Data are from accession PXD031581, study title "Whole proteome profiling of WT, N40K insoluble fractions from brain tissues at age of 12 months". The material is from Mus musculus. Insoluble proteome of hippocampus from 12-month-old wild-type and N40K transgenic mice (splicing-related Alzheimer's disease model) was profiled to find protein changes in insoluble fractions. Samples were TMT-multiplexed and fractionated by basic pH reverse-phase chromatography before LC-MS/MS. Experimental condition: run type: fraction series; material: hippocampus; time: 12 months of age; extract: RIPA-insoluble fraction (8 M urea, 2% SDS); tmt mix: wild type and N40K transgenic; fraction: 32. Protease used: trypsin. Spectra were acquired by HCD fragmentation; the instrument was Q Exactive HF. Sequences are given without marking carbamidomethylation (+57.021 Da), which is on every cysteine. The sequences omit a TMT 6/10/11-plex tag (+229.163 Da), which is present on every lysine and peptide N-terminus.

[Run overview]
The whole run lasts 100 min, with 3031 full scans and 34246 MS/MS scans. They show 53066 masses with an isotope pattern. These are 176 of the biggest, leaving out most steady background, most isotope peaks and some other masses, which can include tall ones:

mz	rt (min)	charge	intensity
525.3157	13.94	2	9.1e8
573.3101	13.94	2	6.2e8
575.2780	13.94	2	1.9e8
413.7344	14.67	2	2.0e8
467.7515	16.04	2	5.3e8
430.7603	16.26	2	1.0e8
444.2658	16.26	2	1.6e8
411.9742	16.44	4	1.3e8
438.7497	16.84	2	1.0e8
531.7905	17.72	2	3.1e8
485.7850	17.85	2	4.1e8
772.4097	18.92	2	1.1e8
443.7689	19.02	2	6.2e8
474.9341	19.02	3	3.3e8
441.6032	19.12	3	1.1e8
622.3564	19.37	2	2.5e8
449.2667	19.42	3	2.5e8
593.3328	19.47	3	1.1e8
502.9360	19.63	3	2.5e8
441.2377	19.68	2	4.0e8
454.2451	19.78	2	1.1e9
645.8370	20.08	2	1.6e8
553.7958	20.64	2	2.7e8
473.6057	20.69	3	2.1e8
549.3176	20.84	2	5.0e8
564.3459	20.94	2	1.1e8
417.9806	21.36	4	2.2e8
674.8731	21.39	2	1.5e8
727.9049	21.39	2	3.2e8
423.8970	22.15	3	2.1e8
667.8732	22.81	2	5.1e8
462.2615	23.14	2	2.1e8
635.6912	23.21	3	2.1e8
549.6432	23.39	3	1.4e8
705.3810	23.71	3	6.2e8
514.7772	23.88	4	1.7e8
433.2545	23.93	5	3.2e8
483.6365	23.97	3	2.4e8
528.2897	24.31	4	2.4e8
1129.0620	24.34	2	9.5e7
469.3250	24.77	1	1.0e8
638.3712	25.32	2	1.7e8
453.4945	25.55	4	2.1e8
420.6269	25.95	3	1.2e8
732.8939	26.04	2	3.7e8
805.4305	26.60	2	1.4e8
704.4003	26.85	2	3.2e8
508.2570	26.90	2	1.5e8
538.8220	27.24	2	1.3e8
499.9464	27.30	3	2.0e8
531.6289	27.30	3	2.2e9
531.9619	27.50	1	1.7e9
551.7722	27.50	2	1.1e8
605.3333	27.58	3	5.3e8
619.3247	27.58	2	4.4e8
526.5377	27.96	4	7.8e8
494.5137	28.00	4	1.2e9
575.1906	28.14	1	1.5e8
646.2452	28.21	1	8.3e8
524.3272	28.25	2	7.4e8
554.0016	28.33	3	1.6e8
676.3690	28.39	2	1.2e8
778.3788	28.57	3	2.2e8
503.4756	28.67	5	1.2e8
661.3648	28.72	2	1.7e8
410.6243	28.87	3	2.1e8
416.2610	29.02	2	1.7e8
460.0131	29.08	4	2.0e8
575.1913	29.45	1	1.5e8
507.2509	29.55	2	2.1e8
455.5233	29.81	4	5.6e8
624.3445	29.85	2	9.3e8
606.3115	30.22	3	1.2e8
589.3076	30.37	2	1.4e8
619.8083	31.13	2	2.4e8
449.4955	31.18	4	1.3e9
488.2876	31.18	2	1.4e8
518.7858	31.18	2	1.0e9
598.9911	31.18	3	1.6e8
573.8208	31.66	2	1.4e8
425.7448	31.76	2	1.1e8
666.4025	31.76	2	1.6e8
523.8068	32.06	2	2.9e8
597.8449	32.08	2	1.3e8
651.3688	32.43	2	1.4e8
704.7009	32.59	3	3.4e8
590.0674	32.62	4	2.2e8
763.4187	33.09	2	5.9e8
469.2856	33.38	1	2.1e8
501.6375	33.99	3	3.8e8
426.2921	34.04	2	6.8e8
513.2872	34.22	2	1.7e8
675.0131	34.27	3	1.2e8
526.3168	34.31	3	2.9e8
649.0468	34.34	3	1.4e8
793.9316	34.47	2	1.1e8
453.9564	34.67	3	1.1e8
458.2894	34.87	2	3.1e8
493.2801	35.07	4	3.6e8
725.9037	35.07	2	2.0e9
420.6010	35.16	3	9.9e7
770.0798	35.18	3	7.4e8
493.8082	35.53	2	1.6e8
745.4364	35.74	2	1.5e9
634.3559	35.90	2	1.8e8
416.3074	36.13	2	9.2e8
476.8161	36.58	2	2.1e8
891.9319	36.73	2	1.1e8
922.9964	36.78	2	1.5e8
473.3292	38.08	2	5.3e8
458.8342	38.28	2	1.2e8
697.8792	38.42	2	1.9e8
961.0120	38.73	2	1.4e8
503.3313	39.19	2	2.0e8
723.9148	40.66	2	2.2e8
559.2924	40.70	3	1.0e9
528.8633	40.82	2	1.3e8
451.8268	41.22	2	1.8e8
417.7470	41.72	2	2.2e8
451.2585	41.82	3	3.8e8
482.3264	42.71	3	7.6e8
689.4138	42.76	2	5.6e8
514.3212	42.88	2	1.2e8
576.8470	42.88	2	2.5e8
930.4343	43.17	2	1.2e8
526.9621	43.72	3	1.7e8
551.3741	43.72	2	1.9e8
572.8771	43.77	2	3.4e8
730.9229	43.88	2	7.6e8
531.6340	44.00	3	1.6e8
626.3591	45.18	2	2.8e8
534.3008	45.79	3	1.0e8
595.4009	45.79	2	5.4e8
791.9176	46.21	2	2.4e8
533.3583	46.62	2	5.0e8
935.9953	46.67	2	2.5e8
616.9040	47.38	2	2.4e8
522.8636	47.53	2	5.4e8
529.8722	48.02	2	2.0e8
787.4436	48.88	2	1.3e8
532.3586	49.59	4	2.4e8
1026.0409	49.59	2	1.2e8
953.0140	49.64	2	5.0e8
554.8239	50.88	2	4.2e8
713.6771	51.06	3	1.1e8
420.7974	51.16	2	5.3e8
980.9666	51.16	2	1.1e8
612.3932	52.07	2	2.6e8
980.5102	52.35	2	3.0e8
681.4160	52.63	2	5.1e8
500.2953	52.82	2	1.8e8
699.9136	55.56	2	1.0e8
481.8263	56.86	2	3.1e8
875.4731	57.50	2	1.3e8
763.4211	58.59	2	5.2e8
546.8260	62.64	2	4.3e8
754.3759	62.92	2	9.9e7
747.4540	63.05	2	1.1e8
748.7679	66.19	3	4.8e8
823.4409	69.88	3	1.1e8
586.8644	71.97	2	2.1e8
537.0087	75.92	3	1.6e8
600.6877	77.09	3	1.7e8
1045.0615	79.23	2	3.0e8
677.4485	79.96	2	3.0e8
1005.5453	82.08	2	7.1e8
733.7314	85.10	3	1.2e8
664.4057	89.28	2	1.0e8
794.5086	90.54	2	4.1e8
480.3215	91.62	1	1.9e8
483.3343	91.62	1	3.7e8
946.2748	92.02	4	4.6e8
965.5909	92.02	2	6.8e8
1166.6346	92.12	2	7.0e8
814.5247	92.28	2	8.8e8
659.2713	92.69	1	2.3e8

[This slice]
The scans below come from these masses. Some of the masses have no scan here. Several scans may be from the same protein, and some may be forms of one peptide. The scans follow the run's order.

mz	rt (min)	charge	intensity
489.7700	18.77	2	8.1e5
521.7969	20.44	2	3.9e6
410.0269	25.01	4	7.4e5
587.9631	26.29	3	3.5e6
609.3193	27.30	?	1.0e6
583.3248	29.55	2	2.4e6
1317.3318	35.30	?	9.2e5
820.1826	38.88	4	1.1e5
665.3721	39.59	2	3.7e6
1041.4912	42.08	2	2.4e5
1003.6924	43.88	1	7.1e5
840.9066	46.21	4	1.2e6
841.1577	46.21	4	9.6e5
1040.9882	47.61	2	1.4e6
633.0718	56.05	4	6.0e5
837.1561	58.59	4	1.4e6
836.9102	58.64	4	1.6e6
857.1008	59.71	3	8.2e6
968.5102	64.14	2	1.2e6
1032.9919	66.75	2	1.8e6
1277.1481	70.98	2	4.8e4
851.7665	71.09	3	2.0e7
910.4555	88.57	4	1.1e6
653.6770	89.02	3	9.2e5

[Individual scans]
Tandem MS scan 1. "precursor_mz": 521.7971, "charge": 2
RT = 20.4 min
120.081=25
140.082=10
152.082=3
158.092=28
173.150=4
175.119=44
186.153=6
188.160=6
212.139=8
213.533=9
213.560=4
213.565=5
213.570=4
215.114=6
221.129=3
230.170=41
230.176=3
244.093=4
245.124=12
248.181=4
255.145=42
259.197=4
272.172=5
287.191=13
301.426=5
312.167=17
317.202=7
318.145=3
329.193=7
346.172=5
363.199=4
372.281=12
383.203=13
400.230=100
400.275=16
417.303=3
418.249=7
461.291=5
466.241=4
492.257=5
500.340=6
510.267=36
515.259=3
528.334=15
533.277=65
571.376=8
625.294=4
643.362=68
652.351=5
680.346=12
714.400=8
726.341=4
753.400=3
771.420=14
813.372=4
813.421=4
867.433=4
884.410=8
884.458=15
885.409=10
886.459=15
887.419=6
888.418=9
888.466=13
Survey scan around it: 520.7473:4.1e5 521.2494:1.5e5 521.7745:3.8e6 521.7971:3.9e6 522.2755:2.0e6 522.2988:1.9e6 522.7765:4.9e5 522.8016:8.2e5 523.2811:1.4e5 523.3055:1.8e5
Annotation:
y1-NH3 158.092
y1 175.119
whole tag 230.170
int(QD) 244.093
y2-NH3 255.145
a1 259.197
y2 272.172
b1 287.191
y3-NH3 312.167
y3 329.193
a2 372.281
y4-NH3 383.203
y4 400.230
b2 400.275
a3 500.340
y5 515.259
b3 528.334
b4 643.362
b5 714.400
b6 771.420
Sequence: GLQDAGPR
Confidence: 99%
Competing matches: n/a
Protein: Neuronal pentraxin receptor (Nptxr, Q99J85)
Looks chimeric with: STDFTSR (2+, m/z 521.77): y3 363.199, b2 418.249, y4 510.267, b3 533.277, y5 625.294, b4 680.346, y6 726.341

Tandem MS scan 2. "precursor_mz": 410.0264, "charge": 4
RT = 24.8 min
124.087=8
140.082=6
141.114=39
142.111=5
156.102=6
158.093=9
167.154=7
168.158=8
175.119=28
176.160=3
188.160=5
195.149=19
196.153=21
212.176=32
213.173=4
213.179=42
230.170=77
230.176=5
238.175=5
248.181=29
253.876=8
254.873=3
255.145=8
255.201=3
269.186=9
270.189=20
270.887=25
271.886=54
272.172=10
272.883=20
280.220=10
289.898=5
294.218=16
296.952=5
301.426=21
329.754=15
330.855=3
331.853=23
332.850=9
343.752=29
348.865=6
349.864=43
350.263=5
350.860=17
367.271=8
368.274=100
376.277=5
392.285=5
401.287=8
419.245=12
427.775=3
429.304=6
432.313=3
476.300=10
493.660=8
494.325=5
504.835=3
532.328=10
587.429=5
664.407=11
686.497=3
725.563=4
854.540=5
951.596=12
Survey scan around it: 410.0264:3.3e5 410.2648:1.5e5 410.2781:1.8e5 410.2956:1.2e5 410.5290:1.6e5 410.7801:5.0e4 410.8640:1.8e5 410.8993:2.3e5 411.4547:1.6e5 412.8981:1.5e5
Annotation:
y1-NH3 158.093
y1 175.119
whole tag 230.170
y2-NH3 255.145
y2 272.172
b1++ 294.218
b2++ 343.752
y5++ 427.775
y6++ 476.300
b5++ 504.835
b1 587.429
b2 686.497
y5 854.540
y6 951.596
Sequence: KVPPQKPR
Confidence: 99%
Competing matches: n/a
Protein: Neuronal tyrosine-phosphorylated phosphoinositide-3-kinase adapter 1 (Nyap1, Q6PFX7)

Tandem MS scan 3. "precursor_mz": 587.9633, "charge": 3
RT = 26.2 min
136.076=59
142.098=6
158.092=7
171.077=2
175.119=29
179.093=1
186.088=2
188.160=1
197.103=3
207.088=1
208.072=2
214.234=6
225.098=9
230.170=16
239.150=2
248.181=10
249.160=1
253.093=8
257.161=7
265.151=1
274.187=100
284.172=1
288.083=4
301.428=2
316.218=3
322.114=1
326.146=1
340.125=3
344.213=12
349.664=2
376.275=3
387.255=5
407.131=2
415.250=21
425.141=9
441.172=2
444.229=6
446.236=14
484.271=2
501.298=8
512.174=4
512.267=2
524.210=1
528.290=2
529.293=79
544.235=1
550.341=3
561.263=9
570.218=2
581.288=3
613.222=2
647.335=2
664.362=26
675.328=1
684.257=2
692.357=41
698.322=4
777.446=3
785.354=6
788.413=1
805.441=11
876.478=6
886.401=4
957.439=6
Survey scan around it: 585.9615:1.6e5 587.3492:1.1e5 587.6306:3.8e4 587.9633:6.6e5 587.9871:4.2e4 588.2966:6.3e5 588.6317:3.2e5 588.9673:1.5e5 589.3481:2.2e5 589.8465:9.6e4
Annotation:
immonium Y 136.076
y1-NH3 158.092
y1 175.119
int(AN) 186.088
int(SH-CO) 197.103
int(SH-H2O) 207.088
int(SH) 225.098
whole tag 230.170
int(HD) 253.093
y2-NH3 257.161
y2 274.187
int(DGD) 288.083
a1 316.218
int(SHD-H2O) 322.114
int(TSH) 326.146
int(SHD) 340.125
b1 344.213
y6++ 349.664
a2 387.255
b2 415.250
int(HDGD) 425.141
int(TSHD) 441.172
y4 446.236
a3 501.298
b3-NH3 512.267
b3 529.293
y5-NH3 544.235
y5 561.263
a4 664.362
b4-NH3 675.328
b4 692.357
y6 698.322
a5 777.446
y7 785.354
b5-NH3 788.413
b5 805.441
b6 876.478
y8 886.401
y9 957.439
Sequence: NANYLATSHDGDVR
Confidence: 99%
Competing matches: n/a
Protein: GATOR2 complex protein WDR59 (Wdr59, Q8C0M0)

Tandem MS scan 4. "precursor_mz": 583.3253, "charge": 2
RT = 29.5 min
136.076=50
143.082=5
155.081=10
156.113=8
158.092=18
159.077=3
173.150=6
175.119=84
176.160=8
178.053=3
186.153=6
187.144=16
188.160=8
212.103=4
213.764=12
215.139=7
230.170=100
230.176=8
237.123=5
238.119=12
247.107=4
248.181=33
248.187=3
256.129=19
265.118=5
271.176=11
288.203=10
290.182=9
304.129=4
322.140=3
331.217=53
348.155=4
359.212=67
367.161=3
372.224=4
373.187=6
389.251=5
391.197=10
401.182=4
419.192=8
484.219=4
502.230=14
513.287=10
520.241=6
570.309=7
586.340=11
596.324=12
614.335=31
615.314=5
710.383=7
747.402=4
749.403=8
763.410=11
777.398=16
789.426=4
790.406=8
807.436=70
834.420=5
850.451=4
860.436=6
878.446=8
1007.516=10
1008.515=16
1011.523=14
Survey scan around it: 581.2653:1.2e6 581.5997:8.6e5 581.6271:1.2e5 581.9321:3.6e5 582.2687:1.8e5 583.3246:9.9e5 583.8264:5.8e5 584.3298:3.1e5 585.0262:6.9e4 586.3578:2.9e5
Annotation:
immonium Y 136.076
int(PG) 155.081
y1-NH3 158.092
int(GT) 159.077
y1 175.119
int(TL-CO) 187.144
int(TL) 215.139
whole tag 230.170
int(TY-CO) 237.123
int(PGT-H2O) 238.119
int(TY-H2O) 247.107
int(PGT) 256.129
int(TY) 265.118
y2-NH3 271.176
y2 288.203
int(GTY-H2O) 304.129
int(GTY) 322.140
a1 331.217
b1 359.212
y3-NH3 372.224
y3 389.251
int(PGTY) 419.192
b3 513.287
int(PGTYT) 520.241
a4 586.340
b4-H2O 596.324
b4 614.335
y6 710.383
a5 749.403
b5 777.398
y7-H2O 789.426
y7-NH3 790.406
y7 807.436
a6 850.451
b6-H2O 860.436
b6 878.446
Sequence: EPGTYTLR
Confidence: 99%
Competing matches: n/a
Protein: Trafficking protein particle complex subunit 10 (Trappc10, Q3TLI0)

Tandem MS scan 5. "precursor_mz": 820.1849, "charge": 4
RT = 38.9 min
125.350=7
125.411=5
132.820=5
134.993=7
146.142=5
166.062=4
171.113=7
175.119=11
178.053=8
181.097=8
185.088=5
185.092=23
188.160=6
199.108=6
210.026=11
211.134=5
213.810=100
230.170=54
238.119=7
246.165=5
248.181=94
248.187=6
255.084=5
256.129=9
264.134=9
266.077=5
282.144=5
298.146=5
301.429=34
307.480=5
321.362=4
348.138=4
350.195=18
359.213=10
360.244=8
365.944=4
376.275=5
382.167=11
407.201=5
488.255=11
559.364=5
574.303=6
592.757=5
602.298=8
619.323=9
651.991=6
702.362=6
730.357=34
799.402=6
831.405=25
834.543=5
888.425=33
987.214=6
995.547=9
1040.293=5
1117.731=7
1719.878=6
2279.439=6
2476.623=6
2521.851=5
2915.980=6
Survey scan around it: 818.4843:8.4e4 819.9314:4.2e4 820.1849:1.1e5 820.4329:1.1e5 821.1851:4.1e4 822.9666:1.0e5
Annotation:
y1 175.119
whole tag 230.170
b1 359.213
b2 488.255
y5++ 559.364
a3 574.303
b3 602.298
a4 702.362
b4 730.357
b5 831.405
b6 888.425
y5 1117.731
Sequence: EENQTGPTTTPSDTQDLDMKKPR selected as M+1
Confidence: 85%
Competing matches: n/a
Protein: Paralemmin-1 (Palm, Q9Z0P4)

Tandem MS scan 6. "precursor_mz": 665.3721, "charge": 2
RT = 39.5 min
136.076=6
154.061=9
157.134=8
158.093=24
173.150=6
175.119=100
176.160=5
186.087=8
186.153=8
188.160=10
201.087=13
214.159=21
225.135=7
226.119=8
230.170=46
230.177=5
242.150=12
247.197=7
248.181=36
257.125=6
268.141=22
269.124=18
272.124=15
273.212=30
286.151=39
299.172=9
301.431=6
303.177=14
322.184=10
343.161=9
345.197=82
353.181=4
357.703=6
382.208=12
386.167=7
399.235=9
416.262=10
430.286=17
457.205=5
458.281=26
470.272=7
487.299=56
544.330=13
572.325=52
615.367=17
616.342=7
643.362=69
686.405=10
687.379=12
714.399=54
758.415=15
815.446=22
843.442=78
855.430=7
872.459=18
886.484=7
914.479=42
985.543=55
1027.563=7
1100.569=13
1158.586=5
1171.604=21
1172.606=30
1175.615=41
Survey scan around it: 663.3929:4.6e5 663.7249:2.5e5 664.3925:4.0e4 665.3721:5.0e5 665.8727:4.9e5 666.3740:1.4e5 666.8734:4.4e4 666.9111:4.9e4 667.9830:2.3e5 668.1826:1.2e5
Annotation:
y1-NH3 158.093
y1 175.119
int(NA) 186.087
int(AE) 201.087
whole tag 230.170
int(LQ) 242.150
int(NAA) 257.125
int(AAE) 272.124
y2-NH3 286.151
int(LNA) 299.172
y2 303.177
int(AAEA) 343.161
b1 345.197
int(NAAE) 386.167
y3-NH3 399.235
y3 416.262
a2 430.286
b2 458.281
y4-NH3 470.272
y4 487.299
a3 544.330
b3 572.325
a4 615.367
y5 616.342
b4 643.362
a5 686.405
y6 687.379
b5 714.399
y7 758.415
a6 815.446
b6 843.442
y8-NH3 855.430
y8 872.459
a7 886.484
b7 914.479
y9 985.543
b8 1027.563
Sequence: DLNAAEALQR
Confidence: 99%
Competing matches: n/a
Protein: Spectrin beta chain (Sptbn2, Q68FG2)

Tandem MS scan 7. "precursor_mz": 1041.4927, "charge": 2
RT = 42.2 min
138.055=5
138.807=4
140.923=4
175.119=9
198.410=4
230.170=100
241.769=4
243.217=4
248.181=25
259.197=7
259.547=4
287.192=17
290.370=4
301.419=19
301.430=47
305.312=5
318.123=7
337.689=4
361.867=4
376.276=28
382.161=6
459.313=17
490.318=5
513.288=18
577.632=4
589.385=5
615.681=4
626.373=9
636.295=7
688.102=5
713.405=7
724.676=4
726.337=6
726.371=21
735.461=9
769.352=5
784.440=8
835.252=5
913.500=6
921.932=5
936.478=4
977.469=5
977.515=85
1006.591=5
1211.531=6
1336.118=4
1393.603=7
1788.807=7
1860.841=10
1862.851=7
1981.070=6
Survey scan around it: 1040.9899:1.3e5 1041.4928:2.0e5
Annotation:
y1 175.119
whole tag 230.170
a1 259.197
b1 287.192
y2-NH3 318.123
b3 513.288
b4 626.373
y5 636.295
b5 713.405
b6 784.440
Sequence: GPELSAQEQM(+15.99)EGMLCR selected as M+1
Confidence: 85%
Competing matches: n/a
Protein: Spectrin beta chain (Sptbn2, Q68FG2)

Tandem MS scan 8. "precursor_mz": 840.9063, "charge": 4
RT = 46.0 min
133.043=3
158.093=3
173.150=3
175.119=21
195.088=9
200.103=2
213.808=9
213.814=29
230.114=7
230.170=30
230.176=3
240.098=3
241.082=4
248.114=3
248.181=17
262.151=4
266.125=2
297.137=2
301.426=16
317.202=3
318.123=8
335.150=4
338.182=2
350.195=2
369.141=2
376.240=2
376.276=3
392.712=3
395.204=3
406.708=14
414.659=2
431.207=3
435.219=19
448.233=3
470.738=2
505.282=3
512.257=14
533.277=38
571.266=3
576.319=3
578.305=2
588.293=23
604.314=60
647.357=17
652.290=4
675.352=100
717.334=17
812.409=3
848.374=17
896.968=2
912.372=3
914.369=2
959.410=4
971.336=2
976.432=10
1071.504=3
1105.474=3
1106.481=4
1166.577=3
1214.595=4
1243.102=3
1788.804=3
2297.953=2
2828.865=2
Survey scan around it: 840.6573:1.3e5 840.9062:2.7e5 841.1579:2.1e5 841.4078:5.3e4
Annotation:
immonium C(cam) 133.043
y1-NH3 158.093
y1 175.119
int(HG) 195.088
int(AQ) 200.103
int(GAT) 230.114
whole tag 230.170
int(AHG) 266.125
b1 317.202
y2-NH3 318.123
y2 335.150
a2 376.240
b6++ 406.708
y3-NH3 431.207
b7++ 435.219
y3 448.233
b8++ 470.738
a3 505.282
b9-H2O++ 512.257
b3 533.277
a4 576.319
y5-CH4SO 588.293
b4 604.314
a5 647.357
y5 652.290
b5 675.352
y6-CH4SO 717.334
b6 812.409
y7-CH4SO 848.374
y7 912.372
y8-CH4SO 976.432
y9-CH4SO 1105.474
y9-CH4SO isotope 1106.481
Sequence: SSEAAHGATLPTRGPELSAQEQMEGM(+15.99)LCR selected as M+1
Confidence: 75%
Competing matches: SSEAAHGATLPTRGPELSAQEQM(+15.99)EGMLCR selected as M+1 [10%]
Protein: Spectrin beta chain (Sptbn2, Q68FG2)

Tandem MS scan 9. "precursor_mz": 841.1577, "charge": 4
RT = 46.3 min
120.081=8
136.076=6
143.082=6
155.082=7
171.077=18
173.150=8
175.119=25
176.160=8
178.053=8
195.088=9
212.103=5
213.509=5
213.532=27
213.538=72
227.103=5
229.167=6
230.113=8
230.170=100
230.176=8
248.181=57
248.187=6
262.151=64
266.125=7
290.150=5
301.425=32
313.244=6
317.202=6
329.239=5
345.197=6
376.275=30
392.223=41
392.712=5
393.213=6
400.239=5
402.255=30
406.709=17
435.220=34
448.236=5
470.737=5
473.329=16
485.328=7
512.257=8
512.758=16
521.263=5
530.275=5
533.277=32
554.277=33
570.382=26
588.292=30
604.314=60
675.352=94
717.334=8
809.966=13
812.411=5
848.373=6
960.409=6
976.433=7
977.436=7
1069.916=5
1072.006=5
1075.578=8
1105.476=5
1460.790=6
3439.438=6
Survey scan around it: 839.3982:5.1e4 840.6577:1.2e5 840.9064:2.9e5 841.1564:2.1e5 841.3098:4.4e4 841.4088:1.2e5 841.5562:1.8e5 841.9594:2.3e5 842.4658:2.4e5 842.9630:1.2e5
Annotation:
y1 175.119
int(GAT-H2O) 212.103
int(GAT) 230.113
whole tag 230.170
int(AHG) 266.125
b1 317.202
b6++ 406.709
b7++ 435.220
y3 448.236
b8++ 470.737
b9-H2O++ 512.257
b9-H2O++ isotope 512.758
b9++ 521.263
b3 533.277
b4 604.314
b5 675.352
b6 812.411
y7-CH4SO 848.373
y8-CH4SO 976.433
y8-CH4SO isotope 977.436
y9-CH4SO 1105.476
Sequence: SSEAAHGATLPTRGPELSAQEQM(+15.99)EGMLCR selected as M+2
Confidence: 45%
Competing matches: SSEAAHGATLPTRGPELSAQEQMEGM(+15.99)LCR selected as M+2 [30%]; SSEAAHGATLP(+15.99)TRGPELSAQEQMEGMLCR selected as M+2 [5%]; SSEAAHGATLPTRGP(+15.99)ELSAQEQMEGMLCR selected as M+2 [5%]
Protein: Spectrin beta chain (Sptbn2, Q68FG2)

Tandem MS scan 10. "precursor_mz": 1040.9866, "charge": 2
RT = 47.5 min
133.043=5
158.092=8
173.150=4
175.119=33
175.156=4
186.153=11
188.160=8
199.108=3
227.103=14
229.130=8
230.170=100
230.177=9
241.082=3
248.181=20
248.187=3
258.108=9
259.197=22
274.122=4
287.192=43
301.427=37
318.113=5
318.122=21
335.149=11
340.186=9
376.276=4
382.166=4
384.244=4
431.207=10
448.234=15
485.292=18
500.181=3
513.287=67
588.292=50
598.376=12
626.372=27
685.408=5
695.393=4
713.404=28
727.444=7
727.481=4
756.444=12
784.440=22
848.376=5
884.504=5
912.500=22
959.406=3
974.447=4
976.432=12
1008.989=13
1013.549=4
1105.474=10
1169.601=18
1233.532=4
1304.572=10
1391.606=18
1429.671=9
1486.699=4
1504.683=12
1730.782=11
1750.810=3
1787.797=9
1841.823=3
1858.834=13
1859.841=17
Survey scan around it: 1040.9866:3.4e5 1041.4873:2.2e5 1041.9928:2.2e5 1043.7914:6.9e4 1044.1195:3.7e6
Annotation:
immonium C(cam) 133.043
y1-NH3 158.092
y1 175.119
int(PE-CO) 199.108
int(PE) 227.103
whole tag 230.170
int(QE) 258.108
a1 259.197
int(LC) 274.122
b1 287.192
int(MEG) 318.113
y2-NH3 318.122
y2 335.149
int(PEL) 340.186
b2 384.244
y3-NH3 431.207
y3 448.234
a3 485.292
b3 513.287
y5-CH4SO 588.292
a4 598.376
b4 626.372
a5 685.408
b5-H2O 695.393
b5 713.404
a6 756.444
b6 784.440
y7-CH4SO 848.376
a7 884.504
b7 912.500
y8-CH4SO 976.432
precursor-CH4SO++ 1008.989
y9-CH4SO 1105.474
b9 1169.601
y10-CH4SO 1233.532
y11-CH4SO 1304.572
y12-CH4SO 1391.606
b11 1429.671
b12 1486.699
y13-CH4SO 1504.683
y15-CH4SO 1730.782
Sequence: GPELSAQEQMEGM(+15.99)LCR
Confidence: 85%
Competing matches: GPELSAQEQM(+15.99)EGMLCR [15%]
Protein: Spectrin beta chain (Sptbn2, Q68FG2)

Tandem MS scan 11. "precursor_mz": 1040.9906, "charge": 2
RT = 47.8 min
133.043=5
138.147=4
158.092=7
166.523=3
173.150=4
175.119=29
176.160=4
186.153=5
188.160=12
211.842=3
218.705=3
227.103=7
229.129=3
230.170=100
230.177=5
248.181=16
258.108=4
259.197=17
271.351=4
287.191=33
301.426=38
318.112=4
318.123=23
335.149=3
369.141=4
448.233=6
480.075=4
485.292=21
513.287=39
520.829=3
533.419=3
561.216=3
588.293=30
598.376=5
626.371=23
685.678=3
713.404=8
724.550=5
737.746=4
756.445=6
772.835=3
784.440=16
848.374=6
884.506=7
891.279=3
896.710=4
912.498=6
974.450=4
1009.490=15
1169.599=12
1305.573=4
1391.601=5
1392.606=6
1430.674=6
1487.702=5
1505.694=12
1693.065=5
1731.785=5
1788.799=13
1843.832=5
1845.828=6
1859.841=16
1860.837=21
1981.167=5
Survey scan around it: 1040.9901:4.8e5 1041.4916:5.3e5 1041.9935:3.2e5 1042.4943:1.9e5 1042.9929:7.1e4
Same precursor as scan 10 and at about the same time. A modification may sit on another residue here, which would move the fragments between the two sites. Recurring here: that scan's b4, b5, b6, b7, b9, y1, y2 and y3.
Annotation:
immonium C(cam) 133.043
y1-NH3 158.092
y1 175.119
whole tag 230.170
a1 259.197
b1 287.191
int(EGM) 318.112
y2-NH3 318.123
y2 335.149
y3 448.233
a3 485.292
b3 513.287
a4 598.376
b4 626.371
b5 713.404
a6 756.445
b6 784.440
y7-CH4SO 848.374
a7 884.506
b7 912.498
b9 1169.599
y12-CH4SO 1391.601
y12-CH4SO isotope 1392.606
Sequence: GPELSAQEQM(+15.99)EGMLCR
Confidence: 70%
Competing matches: GPELSAQEQMEGM(+15.99)LCR [30%]
Protein: Spectrin beta chain (Sptbn2, Q68FG2)

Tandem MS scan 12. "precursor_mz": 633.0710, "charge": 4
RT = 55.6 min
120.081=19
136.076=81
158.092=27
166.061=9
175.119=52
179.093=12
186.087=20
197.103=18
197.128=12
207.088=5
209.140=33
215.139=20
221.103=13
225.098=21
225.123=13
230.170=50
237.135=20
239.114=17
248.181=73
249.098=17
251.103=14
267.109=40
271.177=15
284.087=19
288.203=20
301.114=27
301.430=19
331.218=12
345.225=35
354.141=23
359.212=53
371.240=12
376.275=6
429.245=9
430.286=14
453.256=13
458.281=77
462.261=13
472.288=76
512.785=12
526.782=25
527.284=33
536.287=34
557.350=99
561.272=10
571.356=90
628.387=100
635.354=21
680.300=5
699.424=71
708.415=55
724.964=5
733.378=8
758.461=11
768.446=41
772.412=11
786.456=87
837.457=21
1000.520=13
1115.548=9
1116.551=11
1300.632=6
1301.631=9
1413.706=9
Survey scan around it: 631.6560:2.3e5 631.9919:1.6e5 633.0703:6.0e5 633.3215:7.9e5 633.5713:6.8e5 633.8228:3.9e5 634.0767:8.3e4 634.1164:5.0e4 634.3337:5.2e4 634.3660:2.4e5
Annotation:
immonium Y 136.076
y1-NH3 158.092
y1 175.119
int(GQ) 186.087
int(SH-CO) 197.103
int(SH-H2O) 207.088
int(HV-CO) 209.140
int(SH) 225.098
whole tag 230.170
int(HV) 237.135
int(HE-CO) 239.114
int(HE-H2O) 249.098
int(HE) 267.109
y2-NH3 271.177
y2 288.203
int(GQD) 301.114
a1 331.218
int(SHE) 354.141
b1 359.212
y3-CH4SO 371.240
a2 430.286
b7-H2O++ 453.256
b2 458.281
b7++ 462.261
y4-CH4SO 472.288
b8++ 526.782
b8++ isotope 527.284
y4 536.287
b3 557.350
y5-CH4SO 571.356
b4 628.387
y5 635.354
b5 699.424
y6-CH4SO 708.415
b12++ 733.378
a6 758.461
b6-H2O 768.446
y6 772.412
b6 786.456
y7-CH4SO 837.457
y8-CH4SO 1000.520
y9-CH4SO 1115.548
y9-CH4SO isotope 1116.551
y11-CH4SO 1300.632
y11-CH4SO isotope 1301.631
y12-CH4SO 1413.706
Sequence: EVVAASHELGQDYEHVTM(+15.99)LR
Confidence: 99%
Competing matches: n/a
Protein: Spectrin beta chain (Sptbn2, Q68FG2)

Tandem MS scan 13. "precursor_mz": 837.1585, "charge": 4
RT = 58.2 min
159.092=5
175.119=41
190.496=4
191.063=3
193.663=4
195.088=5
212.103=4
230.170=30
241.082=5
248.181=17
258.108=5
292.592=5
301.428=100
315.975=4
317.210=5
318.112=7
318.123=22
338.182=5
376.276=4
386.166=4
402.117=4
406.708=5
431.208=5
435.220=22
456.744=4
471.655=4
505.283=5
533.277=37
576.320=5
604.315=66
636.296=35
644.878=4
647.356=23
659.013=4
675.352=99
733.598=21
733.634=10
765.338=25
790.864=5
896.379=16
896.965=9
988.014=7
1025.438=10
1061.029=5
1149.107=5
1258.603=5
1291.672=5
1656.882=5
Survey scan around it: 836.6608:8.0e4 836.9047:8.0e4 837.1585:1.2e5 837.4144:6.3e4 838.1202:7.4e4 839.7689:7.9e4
Annotation:
y1 175.119
int(HG) 195.088
whole tag 230.170
int(QE) 258.108
int(MEG) 318.112
y2-NH3 318.123
int(QEQ) 386.166
b6++ 406.708
y3-NH3 431.208
b7++ 435.220
a3 505.283
b3 533.277
a4 576.320
b4 604.315
y5 636.296
a5 647.356
b5 675.352
y6 765.338
y7 896.379
b18-NH3++ 988.014
Sequence: SSEAAHGATLPTRGPELSAQEQMEGMLCR selected as M+2
Confidence: 80%
Competing matches: SSEAAHGATLPTRGPELSAQEQ(+0.98)MEGMLCR selected as M+1 [10%]
Protein: Spectrin beta chain (Sptbn2, Q68FG2)

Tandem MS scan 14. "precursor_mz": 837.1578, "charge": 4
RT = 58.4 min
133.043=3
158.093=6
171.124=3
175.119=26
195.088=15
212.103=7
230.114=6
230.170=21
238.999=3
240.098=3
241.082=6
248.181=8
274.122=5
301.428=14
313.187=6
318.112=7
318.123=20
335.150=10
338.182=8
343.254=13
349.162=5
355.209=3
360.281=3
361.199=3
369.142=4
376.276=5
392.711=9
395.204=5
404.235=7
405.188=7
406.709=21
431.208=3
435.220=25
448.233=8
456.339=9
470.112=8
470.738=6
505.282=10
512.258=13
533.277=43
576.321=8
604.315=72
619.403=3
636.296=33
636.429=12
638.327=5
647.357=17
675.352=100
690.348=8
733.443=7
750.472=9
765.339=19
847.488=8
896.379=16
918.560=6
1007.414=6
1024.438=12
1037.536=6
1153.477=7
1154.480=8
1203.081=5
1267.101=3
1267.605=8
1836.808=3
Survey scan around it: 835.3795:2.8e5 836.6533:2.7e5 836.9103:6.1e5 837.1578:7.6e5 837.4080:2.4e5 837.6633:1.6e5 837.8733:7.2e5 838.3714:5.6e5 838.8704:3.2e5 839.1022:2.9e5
Annotation:
immonium C(cam) 133.043
y1-NH3 158.093
y1 175.119
int(HG) 195.088
int(GAT-H2O) 212.103
int(GAT) 230.114
whole tag 230.170
int(LC) 274.122
int(MEG) 318.112
y2-NH3 318.123
y2 335.150
int(PTR) 355.209
b2 404.235
b6++ 406.709
y3-NH3 431.208
b7++ 435.220
y3 448.233
b8++ 470.738
a3 505.282
b9-H2O++ 512.258
b3 533.277
a4 576.321
b4 604.315
y5 636.296
int(PTRGPE) 638.327
a5 647.357
b5 675.352
y6 765.339
y7 896.379
y8-NH3 1007.414
y8 1024.438
y9 1153.477
y9 isotope 1154.480
Sequence: SSEAAHGATLPTRGPELSAQEQMEGMLCR selected as M+2
Confidence: 70%
Competing matches: SSEAAHGATLPTRGPELSAQ(+0.98)EQMEGMLCR selected as M+1 [30%]
Protein: Spectrin beta chain (Sptbn2, Q68FG2)

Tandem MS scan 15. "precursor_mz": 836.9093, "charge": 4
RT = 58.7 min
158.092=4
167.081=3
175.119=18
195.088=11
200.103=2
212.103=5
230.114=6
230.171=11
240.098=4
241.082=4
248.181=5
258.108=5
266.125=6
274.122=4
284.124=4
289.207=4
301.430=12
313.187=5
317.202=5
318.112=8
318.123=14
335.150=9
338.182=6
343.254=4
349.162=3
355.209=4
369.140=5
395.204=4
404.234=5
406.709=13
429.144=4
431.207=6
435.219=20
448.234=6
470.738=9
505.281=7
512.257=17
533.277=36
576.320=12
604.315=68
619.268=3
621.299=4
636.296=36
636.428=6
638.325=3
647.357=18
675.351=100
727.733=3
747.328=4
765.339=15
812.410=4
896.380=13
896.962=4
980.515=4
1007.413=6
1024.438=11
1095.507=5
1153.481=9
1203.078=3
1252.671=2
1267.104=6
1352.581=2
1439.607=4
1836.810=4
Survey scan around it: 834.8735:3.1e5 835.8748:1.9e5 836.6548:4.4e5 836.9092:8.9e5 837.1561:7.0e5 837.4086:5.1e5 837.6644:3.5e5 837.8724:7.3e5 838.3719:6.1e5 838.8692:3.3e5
Annotation:
y1-NH3 158.092
y1 175.119
int(HG) 195.088
int(AQ) 200.103
int(GAT-H2O) 212.103
int(GAT) 230.114
whole tag 230.171
int(QE-H2O) 240.098
int(QE) 258.108
int(AHG) 266.125
int(LC) 274.122
int(GPE) 284.124
a1 289.207
b1 317.202
int(MEG) 318.112
y2-NH3 318.123
y2 335.150
int(PTR) 355.209
b2 404.234
b6++ 406.709
y3-NH3 431.207
b7++ 435.219
y3 448.234
b8++ 470.738
a3 505.281
b9-H2O++ 512.257
b3 533.277
a4 576.320
b4 604.315
y5-NH3 619.268
y5 636.296
int(PTRGPE) 638.325
a5 647.357
b5 675.351
y6-H2O 747.328
y6 765.339
b6 812.410
y7 896.380
y8-NH3 1007.413
y8 1024.438
y19++ 1095.507
y9 1153.481
y11 1352.581
y12 1439.607
Sequence: SSEAAHGATLPTRGPELSAQEQMEGMLCR selected as M+1
Confidence: 80%
Competing matches: SSEAAHGATLPTR(+0.98)GPELSAQEQMEGMLCR [5%]
Protein: Spectrin beta chain (Sptbn2, Q68FG2)

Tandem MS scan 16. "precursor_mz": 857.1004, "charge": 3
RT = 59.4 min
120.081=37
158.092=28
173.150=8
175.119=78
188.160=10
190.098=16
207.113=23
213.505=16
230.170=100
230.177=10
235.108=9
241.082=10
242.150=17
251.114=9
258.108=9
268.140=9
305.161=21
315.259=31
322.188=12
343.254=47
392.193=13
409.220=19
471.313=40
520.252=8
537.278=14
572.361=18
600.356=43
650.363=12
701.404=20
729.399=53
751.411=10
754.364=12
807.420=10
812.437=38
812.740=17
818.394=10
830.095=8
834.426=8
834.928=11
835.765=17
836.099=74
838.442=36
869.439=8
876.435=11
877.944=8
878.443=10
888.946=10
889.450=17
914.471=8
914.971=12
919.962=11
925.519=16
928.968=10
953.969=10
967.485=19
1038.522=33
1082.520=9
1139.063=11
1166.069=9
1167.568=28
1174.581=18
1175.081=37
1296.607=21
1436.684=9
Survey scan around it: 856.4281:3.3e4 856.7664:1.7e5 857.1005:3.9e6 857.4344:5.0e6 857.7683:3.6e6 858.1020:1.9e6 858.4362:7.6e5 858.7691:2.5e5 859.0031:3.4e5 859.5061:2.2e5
Annotation:
immonium F 120.081
y1-NH3 158.092
y1 175.119
int(SF-CO) 207.113
whole tag 230.170
int(SF) 235.108
int(LQ) 242.150
int(QE) 258.108
y2-NH3 305.161
a1 315.259
y2 322.188
b1 343.254
y3-NH3 392.193
y3 409.220
b2 471.313
y4-NH3 520.252
y4 537.278
a3 572.361
b3 600.356
y5 650.363
a4 701.404
b4 729.399
y6 751.411
b5-CH4SO 812.437
precursor-CH4SO+++ 835.765
y7 838.442
b5 876.435
b6-CH4SO 925.519
y8 967.485
y9 1038.522
y10 1167.568
y11 1296.607
Sequence: LQEEM(+15.99)LQREEAESTLQSFR
Confidence: 99%
Competing matches: n/a
Protein: Vimentin (Vim, P20152)

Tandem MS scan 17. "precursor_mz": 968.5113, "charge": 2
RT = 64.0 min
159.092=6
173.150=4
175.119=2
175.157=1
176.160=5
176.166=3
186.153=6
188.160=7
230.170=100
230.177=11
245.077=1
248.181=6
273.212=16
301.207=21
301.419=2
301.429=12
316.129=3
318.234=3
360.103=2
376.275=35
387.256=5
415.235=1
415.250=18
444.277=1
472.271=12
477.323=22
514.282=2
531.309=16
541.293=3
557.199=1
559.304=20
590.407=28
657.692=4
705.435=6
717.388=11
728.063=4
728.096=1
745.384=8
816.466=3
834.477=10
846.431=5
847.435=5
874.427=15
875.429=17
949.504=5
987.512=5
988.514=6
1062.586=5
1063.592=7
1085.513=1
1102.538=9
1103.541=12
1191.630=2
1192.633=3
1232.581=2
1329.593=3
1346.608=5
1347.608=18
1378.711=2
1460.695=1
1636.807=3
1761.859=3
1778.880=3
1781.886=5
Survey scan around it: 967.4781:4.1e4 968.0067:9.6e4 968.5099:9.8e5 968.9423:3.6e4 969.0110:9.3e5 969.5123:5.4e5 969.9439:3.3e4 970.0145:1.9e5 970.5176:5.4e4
Annotation:
immonium W 159.092
whole tag 230.170
int(DE) 245.077
a1 273.212
b1 301.207
int(WE) 316.129
int(DED) 360.103
y1 376.275
a2 387.256
b2 415.250
a3 444.277
b3 472.271
y2 477.323
a4 531.309
b4-H2O 541.293
b4 559.304
y3 590.407
y4 705.435
a5 717.388
b5 745.384
y5-H2O 816.466
y5 834.477
a6 846.431
b6 874.427
y6 949.504
b7 987.512
b7 isotope 988.514
y7 1062.586
b8-NH3 1085.513
b8 1102.538
b8 isotope 1103.541
y8 1191.630
b10 1346.608
Sequence: ANGSWELDEDLTK
Confidence: 99%
Competing matches: n/a
Protein: von Willebrand factor A domain-containing protein 5A (Vwa5a, Q99KC8)

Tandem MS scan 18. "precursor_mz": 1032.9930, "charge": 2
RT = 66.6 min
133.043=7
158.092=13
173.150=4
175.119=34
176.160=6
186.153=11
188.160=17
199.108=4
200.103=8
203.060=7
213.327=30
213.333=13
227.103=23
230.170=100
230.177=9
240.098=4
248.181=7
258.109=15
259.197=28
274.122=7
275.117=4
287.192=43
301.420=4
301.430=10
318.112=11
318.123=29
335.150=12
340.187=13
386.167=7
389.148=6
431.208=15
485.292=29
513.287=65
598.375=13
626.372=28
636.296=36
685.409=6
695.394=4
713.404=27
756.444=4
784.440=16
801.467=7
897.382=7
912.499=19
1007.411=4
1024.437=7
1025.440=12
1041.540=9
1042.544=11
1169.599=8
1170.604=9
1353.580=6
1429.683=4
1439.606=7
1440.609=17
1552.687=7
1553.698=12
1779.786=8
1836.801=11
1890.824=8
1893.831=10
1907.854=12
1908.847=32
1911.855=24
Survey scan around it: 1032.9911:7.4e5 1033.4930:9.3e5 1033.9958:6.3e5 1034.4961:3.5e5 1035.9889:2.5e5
Relative to scan 10, the neutral mass is about 15.99 Da lighter. Recurring here: scan 10's b4, b5, b6, b7, b9, b11, y1 and y2.
Annotation:
immonium C(cam) 133.043
y1-NH3 158.092
y1 175.119
int(PE-CO) 199.108
int(AQ) 200.103
int(PE) 227.103
whole tag 230.170
int(QE-H2O) 240.098
int(QE) 258.109
a1 259.197
int(LC) 274.122
b1 287.192
int(MEG) 318.112
y2-NH3 318.123
y2 335.150
int(PEL) 340.187
int(QEQ) 386.167
int(EQM) 389.148
y3-NH3 431.208
a3 485.292
b3 513.287
a4 598.375
b4 626.372
y5 636.296
a5 685.409
b5-H2O 695.394
b5 713.404
a6 756.444
b6 784.440
b7 912.499
y8-NH3 1007.411
y8 1024.437
b8 1041.540
b8 isotope 1042.544
b9 1169.599
b9 isotope 1170.604
b11 1429.683
y12 1439.606
y13 1552.687
y13 isotope 1553.698
Sequence: GPELSAQEQMEGMLCR
Confidence: 99%
Competing matches: n/a
Protein: Spectrin beta chain (Sptbn2, Q68FG2)

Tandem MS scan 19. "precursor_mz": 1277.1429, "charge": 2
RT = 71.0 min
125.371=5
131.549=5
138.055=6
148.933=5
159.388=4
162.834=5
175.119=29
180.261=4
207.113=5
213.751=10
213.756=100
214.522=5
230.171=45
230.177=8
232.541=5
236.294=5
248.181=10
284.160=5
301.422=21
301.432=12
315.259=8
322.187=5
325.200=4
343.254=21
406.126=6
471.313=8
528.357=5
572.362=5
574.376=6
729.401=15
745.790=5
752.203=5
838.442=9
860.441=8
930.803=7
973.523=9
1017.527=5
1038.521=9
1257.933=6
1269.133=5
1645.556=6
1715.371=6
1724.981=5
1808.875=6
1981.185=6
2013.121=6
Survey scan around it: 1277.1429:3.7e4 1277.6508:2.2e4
Compared with scan 16, the neutral mass is about 16.01 Da lighter. Shared peaks include that scan's b1, b2, b4, y1, y2, y7 and y9. Moved by the same mass: that scan's b5 to 860.441.
Annotation:
y1 175.119
whole tag 230.171
a1 315.259
y2 322.187
b1 343.254
b2 471.313
a3 572.362
b4 729.401
y7 838.442
b5 860.441
b6 973.523
y9 1038.521
Sequence: LQEEMLQREEAESTLQSFR
Confidence: 99%
Competing matches: n/a
Protein: Vimentin (Vim, P20152)

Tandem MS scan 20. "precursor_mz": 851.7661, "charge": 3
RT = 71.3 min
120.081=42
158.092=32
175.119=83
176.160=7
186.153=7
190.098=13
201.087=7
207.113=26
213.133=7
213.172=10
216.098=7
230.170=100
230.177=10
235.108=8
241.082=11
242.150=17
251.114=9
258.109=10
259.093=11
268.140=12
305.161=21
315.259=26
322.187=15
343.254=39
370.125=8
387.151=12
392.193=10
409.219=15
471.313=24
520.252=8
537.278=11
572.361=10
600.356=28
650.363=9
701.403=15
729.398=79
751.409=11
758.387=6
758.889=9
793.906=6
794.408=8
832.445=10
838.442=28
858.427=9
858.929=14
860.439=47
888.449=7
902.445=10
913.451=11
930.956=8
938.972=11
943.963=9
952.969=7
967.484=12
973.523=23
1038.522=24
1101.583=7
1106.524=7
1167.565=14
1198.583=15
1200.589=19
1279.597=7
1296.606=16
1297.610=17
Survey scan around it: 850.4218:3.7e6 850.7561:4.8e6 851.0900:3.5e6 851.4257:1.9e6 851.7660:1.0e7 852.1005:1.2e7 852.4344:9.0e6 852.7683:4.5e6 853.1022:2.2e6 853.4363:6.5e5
Same neutral mass as scan 19, in a different charge state and at about the same time. Recurring here: that scan's b2, b4, b5, b6, y1, y2, y7 and y9.
Annotation:
immonium F 120.081
y1-NH3 158.092
y1 175.119
int(EA) 201.087
int(SF-CO) 207.113
int(QS) 216.098
whole tag 230.170
int(SF) 235.108
int(EE-H2O) 241.082
int(LQ) 242.150
int(QE) 258.109
int(EE) 259.093
y2-NH3 305.161
a1 315.259
y2 322.187
b1 343.254
int(QEE) 387.151
y3-NH3 392.193
y3 409.219
b2 471.313
y4-NH3 520.252
y4 537.278
a3 572.361
b3 600.356
y5 650.363
a4 701.403
b4 729.398
y6 751.409
b10++ 758.387
b10++ isotope 758.889
b11++ 793.906
b11++ isotope 794.408
a5 832.445
y7 838.442
b12++ 858.427
b12++ isotope 858.929
b5 860.439
y8 967.484
b6 973.523
y9 1038.522
b7 1101.583
y10 1167.565
y11 1296.606
y11 isotope 1297.610
Sequence: LQEEMLQREEAESTLQSFR
Confidence: 99%
Competing matches: n/a
Protein: Vimentin (Vim, P20152)

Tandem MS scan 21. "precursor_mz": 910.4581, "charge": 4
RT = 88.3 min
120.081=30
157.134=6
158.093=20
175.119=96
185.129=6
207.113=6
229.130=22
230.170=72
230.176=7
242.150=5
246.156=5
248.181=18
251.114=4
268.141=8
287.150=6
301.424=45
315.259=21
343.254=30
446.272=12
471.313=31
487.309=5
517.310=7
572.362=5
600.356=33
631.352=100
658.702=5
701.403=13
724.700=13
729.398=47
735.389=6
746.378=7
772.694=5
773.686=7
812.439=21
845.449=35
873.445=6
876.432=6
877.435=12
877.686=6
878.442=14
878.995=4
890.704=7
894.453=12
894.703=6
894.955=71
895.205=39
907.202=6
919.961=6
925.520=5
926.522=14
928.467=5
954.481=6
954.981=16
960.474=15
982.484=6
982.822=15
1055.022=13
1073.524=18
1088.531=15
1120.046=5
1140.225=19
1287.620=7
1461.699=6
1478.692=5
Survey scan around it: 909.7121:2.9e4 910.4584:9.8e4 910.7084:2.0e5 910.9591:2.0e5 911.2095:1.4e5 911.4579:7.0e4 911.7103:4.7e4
Compared with scan 16, this peptide measures about 1069.52 Da heavier. Recurring here: that scan's b1, b2, b3, b4, b5 and y1.
Annotation:
immonium F 120.081
int(LA-CO) 157.134
y1-NH3 158.093
y1 175.119
int(LA) 185.129
y2-NH3 229.130
whole tag 230.170
int(LQ) 242.150
y2 246.156
a1 315.259
b1 343.254
y4 446.272
b2 471.313
y5 517.310
a3 572.362
b3 600.356
y6 631.352
a4 701.403
b4 729.398
y7 746.378
b5-CH4SO 812.439
y8 845.449
b5 876.432
precursor-CH4SO++++ 894.453
precursor-CH4SO++++ isotope 894.703
b6-CH4SO 925.520
y17++ 954.481
y9 960.474
y10 1088.531
y13-NH3 1461.699
Sequence: LQEEM(+15.99)LQREEAESTLQSFRQDVDNASLAR
Confidence: 99%
Competing matches: n/a
Protein: Vimentin (Vim, P20152)

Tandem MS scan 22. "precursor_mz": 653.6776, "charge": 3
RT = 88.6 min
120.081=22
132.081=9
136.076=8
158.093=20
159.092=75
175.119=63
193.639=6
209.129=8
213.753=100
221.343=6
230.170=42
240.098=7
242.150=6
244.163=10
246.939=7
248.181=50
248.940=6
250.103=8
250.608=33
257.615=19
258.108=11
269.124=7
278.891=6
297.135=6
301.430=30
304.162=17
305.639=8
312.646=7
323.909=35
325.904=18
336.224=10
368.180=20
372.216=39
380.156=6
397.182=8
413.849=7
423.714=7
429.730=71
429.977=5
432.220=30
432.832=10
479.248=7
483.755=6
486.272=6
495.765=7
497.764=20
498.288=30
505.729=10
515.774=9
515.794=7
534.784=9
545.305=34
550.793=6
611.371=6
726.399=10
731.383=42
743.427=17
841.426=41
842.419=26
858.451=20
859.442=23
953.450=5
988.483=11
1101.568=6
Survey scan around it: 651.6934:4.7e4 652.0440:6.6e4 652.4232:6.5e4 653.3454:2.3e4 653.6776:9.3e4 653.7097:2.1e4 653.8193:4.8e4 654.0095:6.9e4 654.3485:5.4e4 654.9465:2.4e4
Annotation:
y1-NH3 158.093
immonium W 159.092
y1 175.119
b1++ 193.639
whole tag 230.170
int(EQ-H2O) 240.098
int(IQ) 242.150
int(EQ) 258.108
y2 304.162
b4++ 372.216
b5++ 429.730
y3 432.220
b6++ 486.272
b2-NH3 498.288
y4 545.305
b7++ 550.793
b3-NH3 611.371
b4-NH3 726.399
y5 731.383
b4 743.427
b5-NH3 841.426
y6-NH3 842.419
b5 858.451
y6 859.442
y7 988.483
y8 1101.568
Sequence: RELDDLEQWIQER
Confidence: 99%
Competing matches: n/a
Protein: Spectrin beta chain (Sptbn2, Q68FG2)

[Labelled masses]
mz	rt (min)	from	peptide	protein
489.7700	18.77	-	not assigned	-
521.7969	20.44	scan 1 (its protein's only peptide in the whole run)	GLQDAGPR	Nptxr (rests on one peptide)
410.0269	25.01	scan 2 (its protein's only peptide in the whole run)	KVPPQKPR	Nyap1 (rests on one peptide)
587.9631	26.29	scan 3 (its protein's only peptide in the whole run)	NANYLATSHDGDVR	Wdr59 (rests on one peptide)
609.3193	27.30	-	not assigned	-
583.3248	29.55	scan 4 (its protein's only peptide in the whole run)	EPGTYTLR	Trappc10 (rests on one peptide)
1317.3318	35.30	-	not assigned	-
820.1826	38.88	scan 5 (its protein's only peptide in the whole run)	EENQTGPTTTPSDTQDLDMKKPR selected as M+1	Palm (rests on one peptide)
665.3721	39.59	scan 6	DLNAAEALQR	Sptbn2
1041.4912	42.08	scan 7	GPELSAQEQM(+15.99)EGMLCR selected as M+1	Sptbn2
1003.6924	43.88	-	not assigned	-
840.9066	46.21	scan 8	SSEAAHGATLPTRGPELSAQEQMEGM(+15.99)LCR selected as M+1 (site uncertain)	Sptbn2
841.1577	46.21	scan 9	SSEAAHGATLPTRGPELSAQEQM(+15.99)EGMLCR selected as M+2 (site uncertain)	Sptbn2
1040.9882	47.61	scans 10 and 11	GPELSAQEQMEGM(+15.99)LCR (site uncertain)	Sptbn2
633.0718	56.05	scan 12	EVVAASHELGQDYEHVTM(+15.99)LR	Sptbn2
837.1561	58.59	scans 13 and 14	SSEAAHGATLPTRGPELSAQEQMEGMLCR selected as M+2 (uncertain)	Sptbn2
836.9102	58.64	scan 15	SSEAAHGATLPTRGPELSAQEQMEGMLCR selected as M+1 (uncertain)	Sptbn2
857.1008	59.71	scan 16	LQEEM(+15.99)LQREEAESTLQSFR	Vim
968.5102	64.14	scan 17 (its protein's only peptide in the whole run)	ANGSWELDEDLTK	Vwa5a (rests on one peptide)
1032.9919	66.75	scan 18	GPELSAQEQMEGMLCR	Sptbn2
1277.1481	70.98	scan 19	LQEEMLQREEAESTLQSFR	Vim
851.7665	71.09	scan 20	LQEEMLQREEAESTLQSFR	Vim
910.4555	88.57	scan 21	LQEEM(+15.99)LQREEAESTLQSFRQDVDNASLAR	Vim
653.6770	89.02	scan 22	RELDDLEQWIQER	Sptbn2

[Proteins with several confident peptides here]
- Scans 6, 7, 8, 9, 10, 11, 12, 13, 14, 15, 18 and 22: 5 peptides of Spectrin beta chain (Sptbn2, Q68FG2). These scans cover residues 1701-1733, 1831-1840 and 2199-2227 of its 2388 residues.
- Scans 16, 19, 20 and 21: 2 peptides of Vimentin (Vim, P20152). These scans cover residues 189-217 of its 466 residues.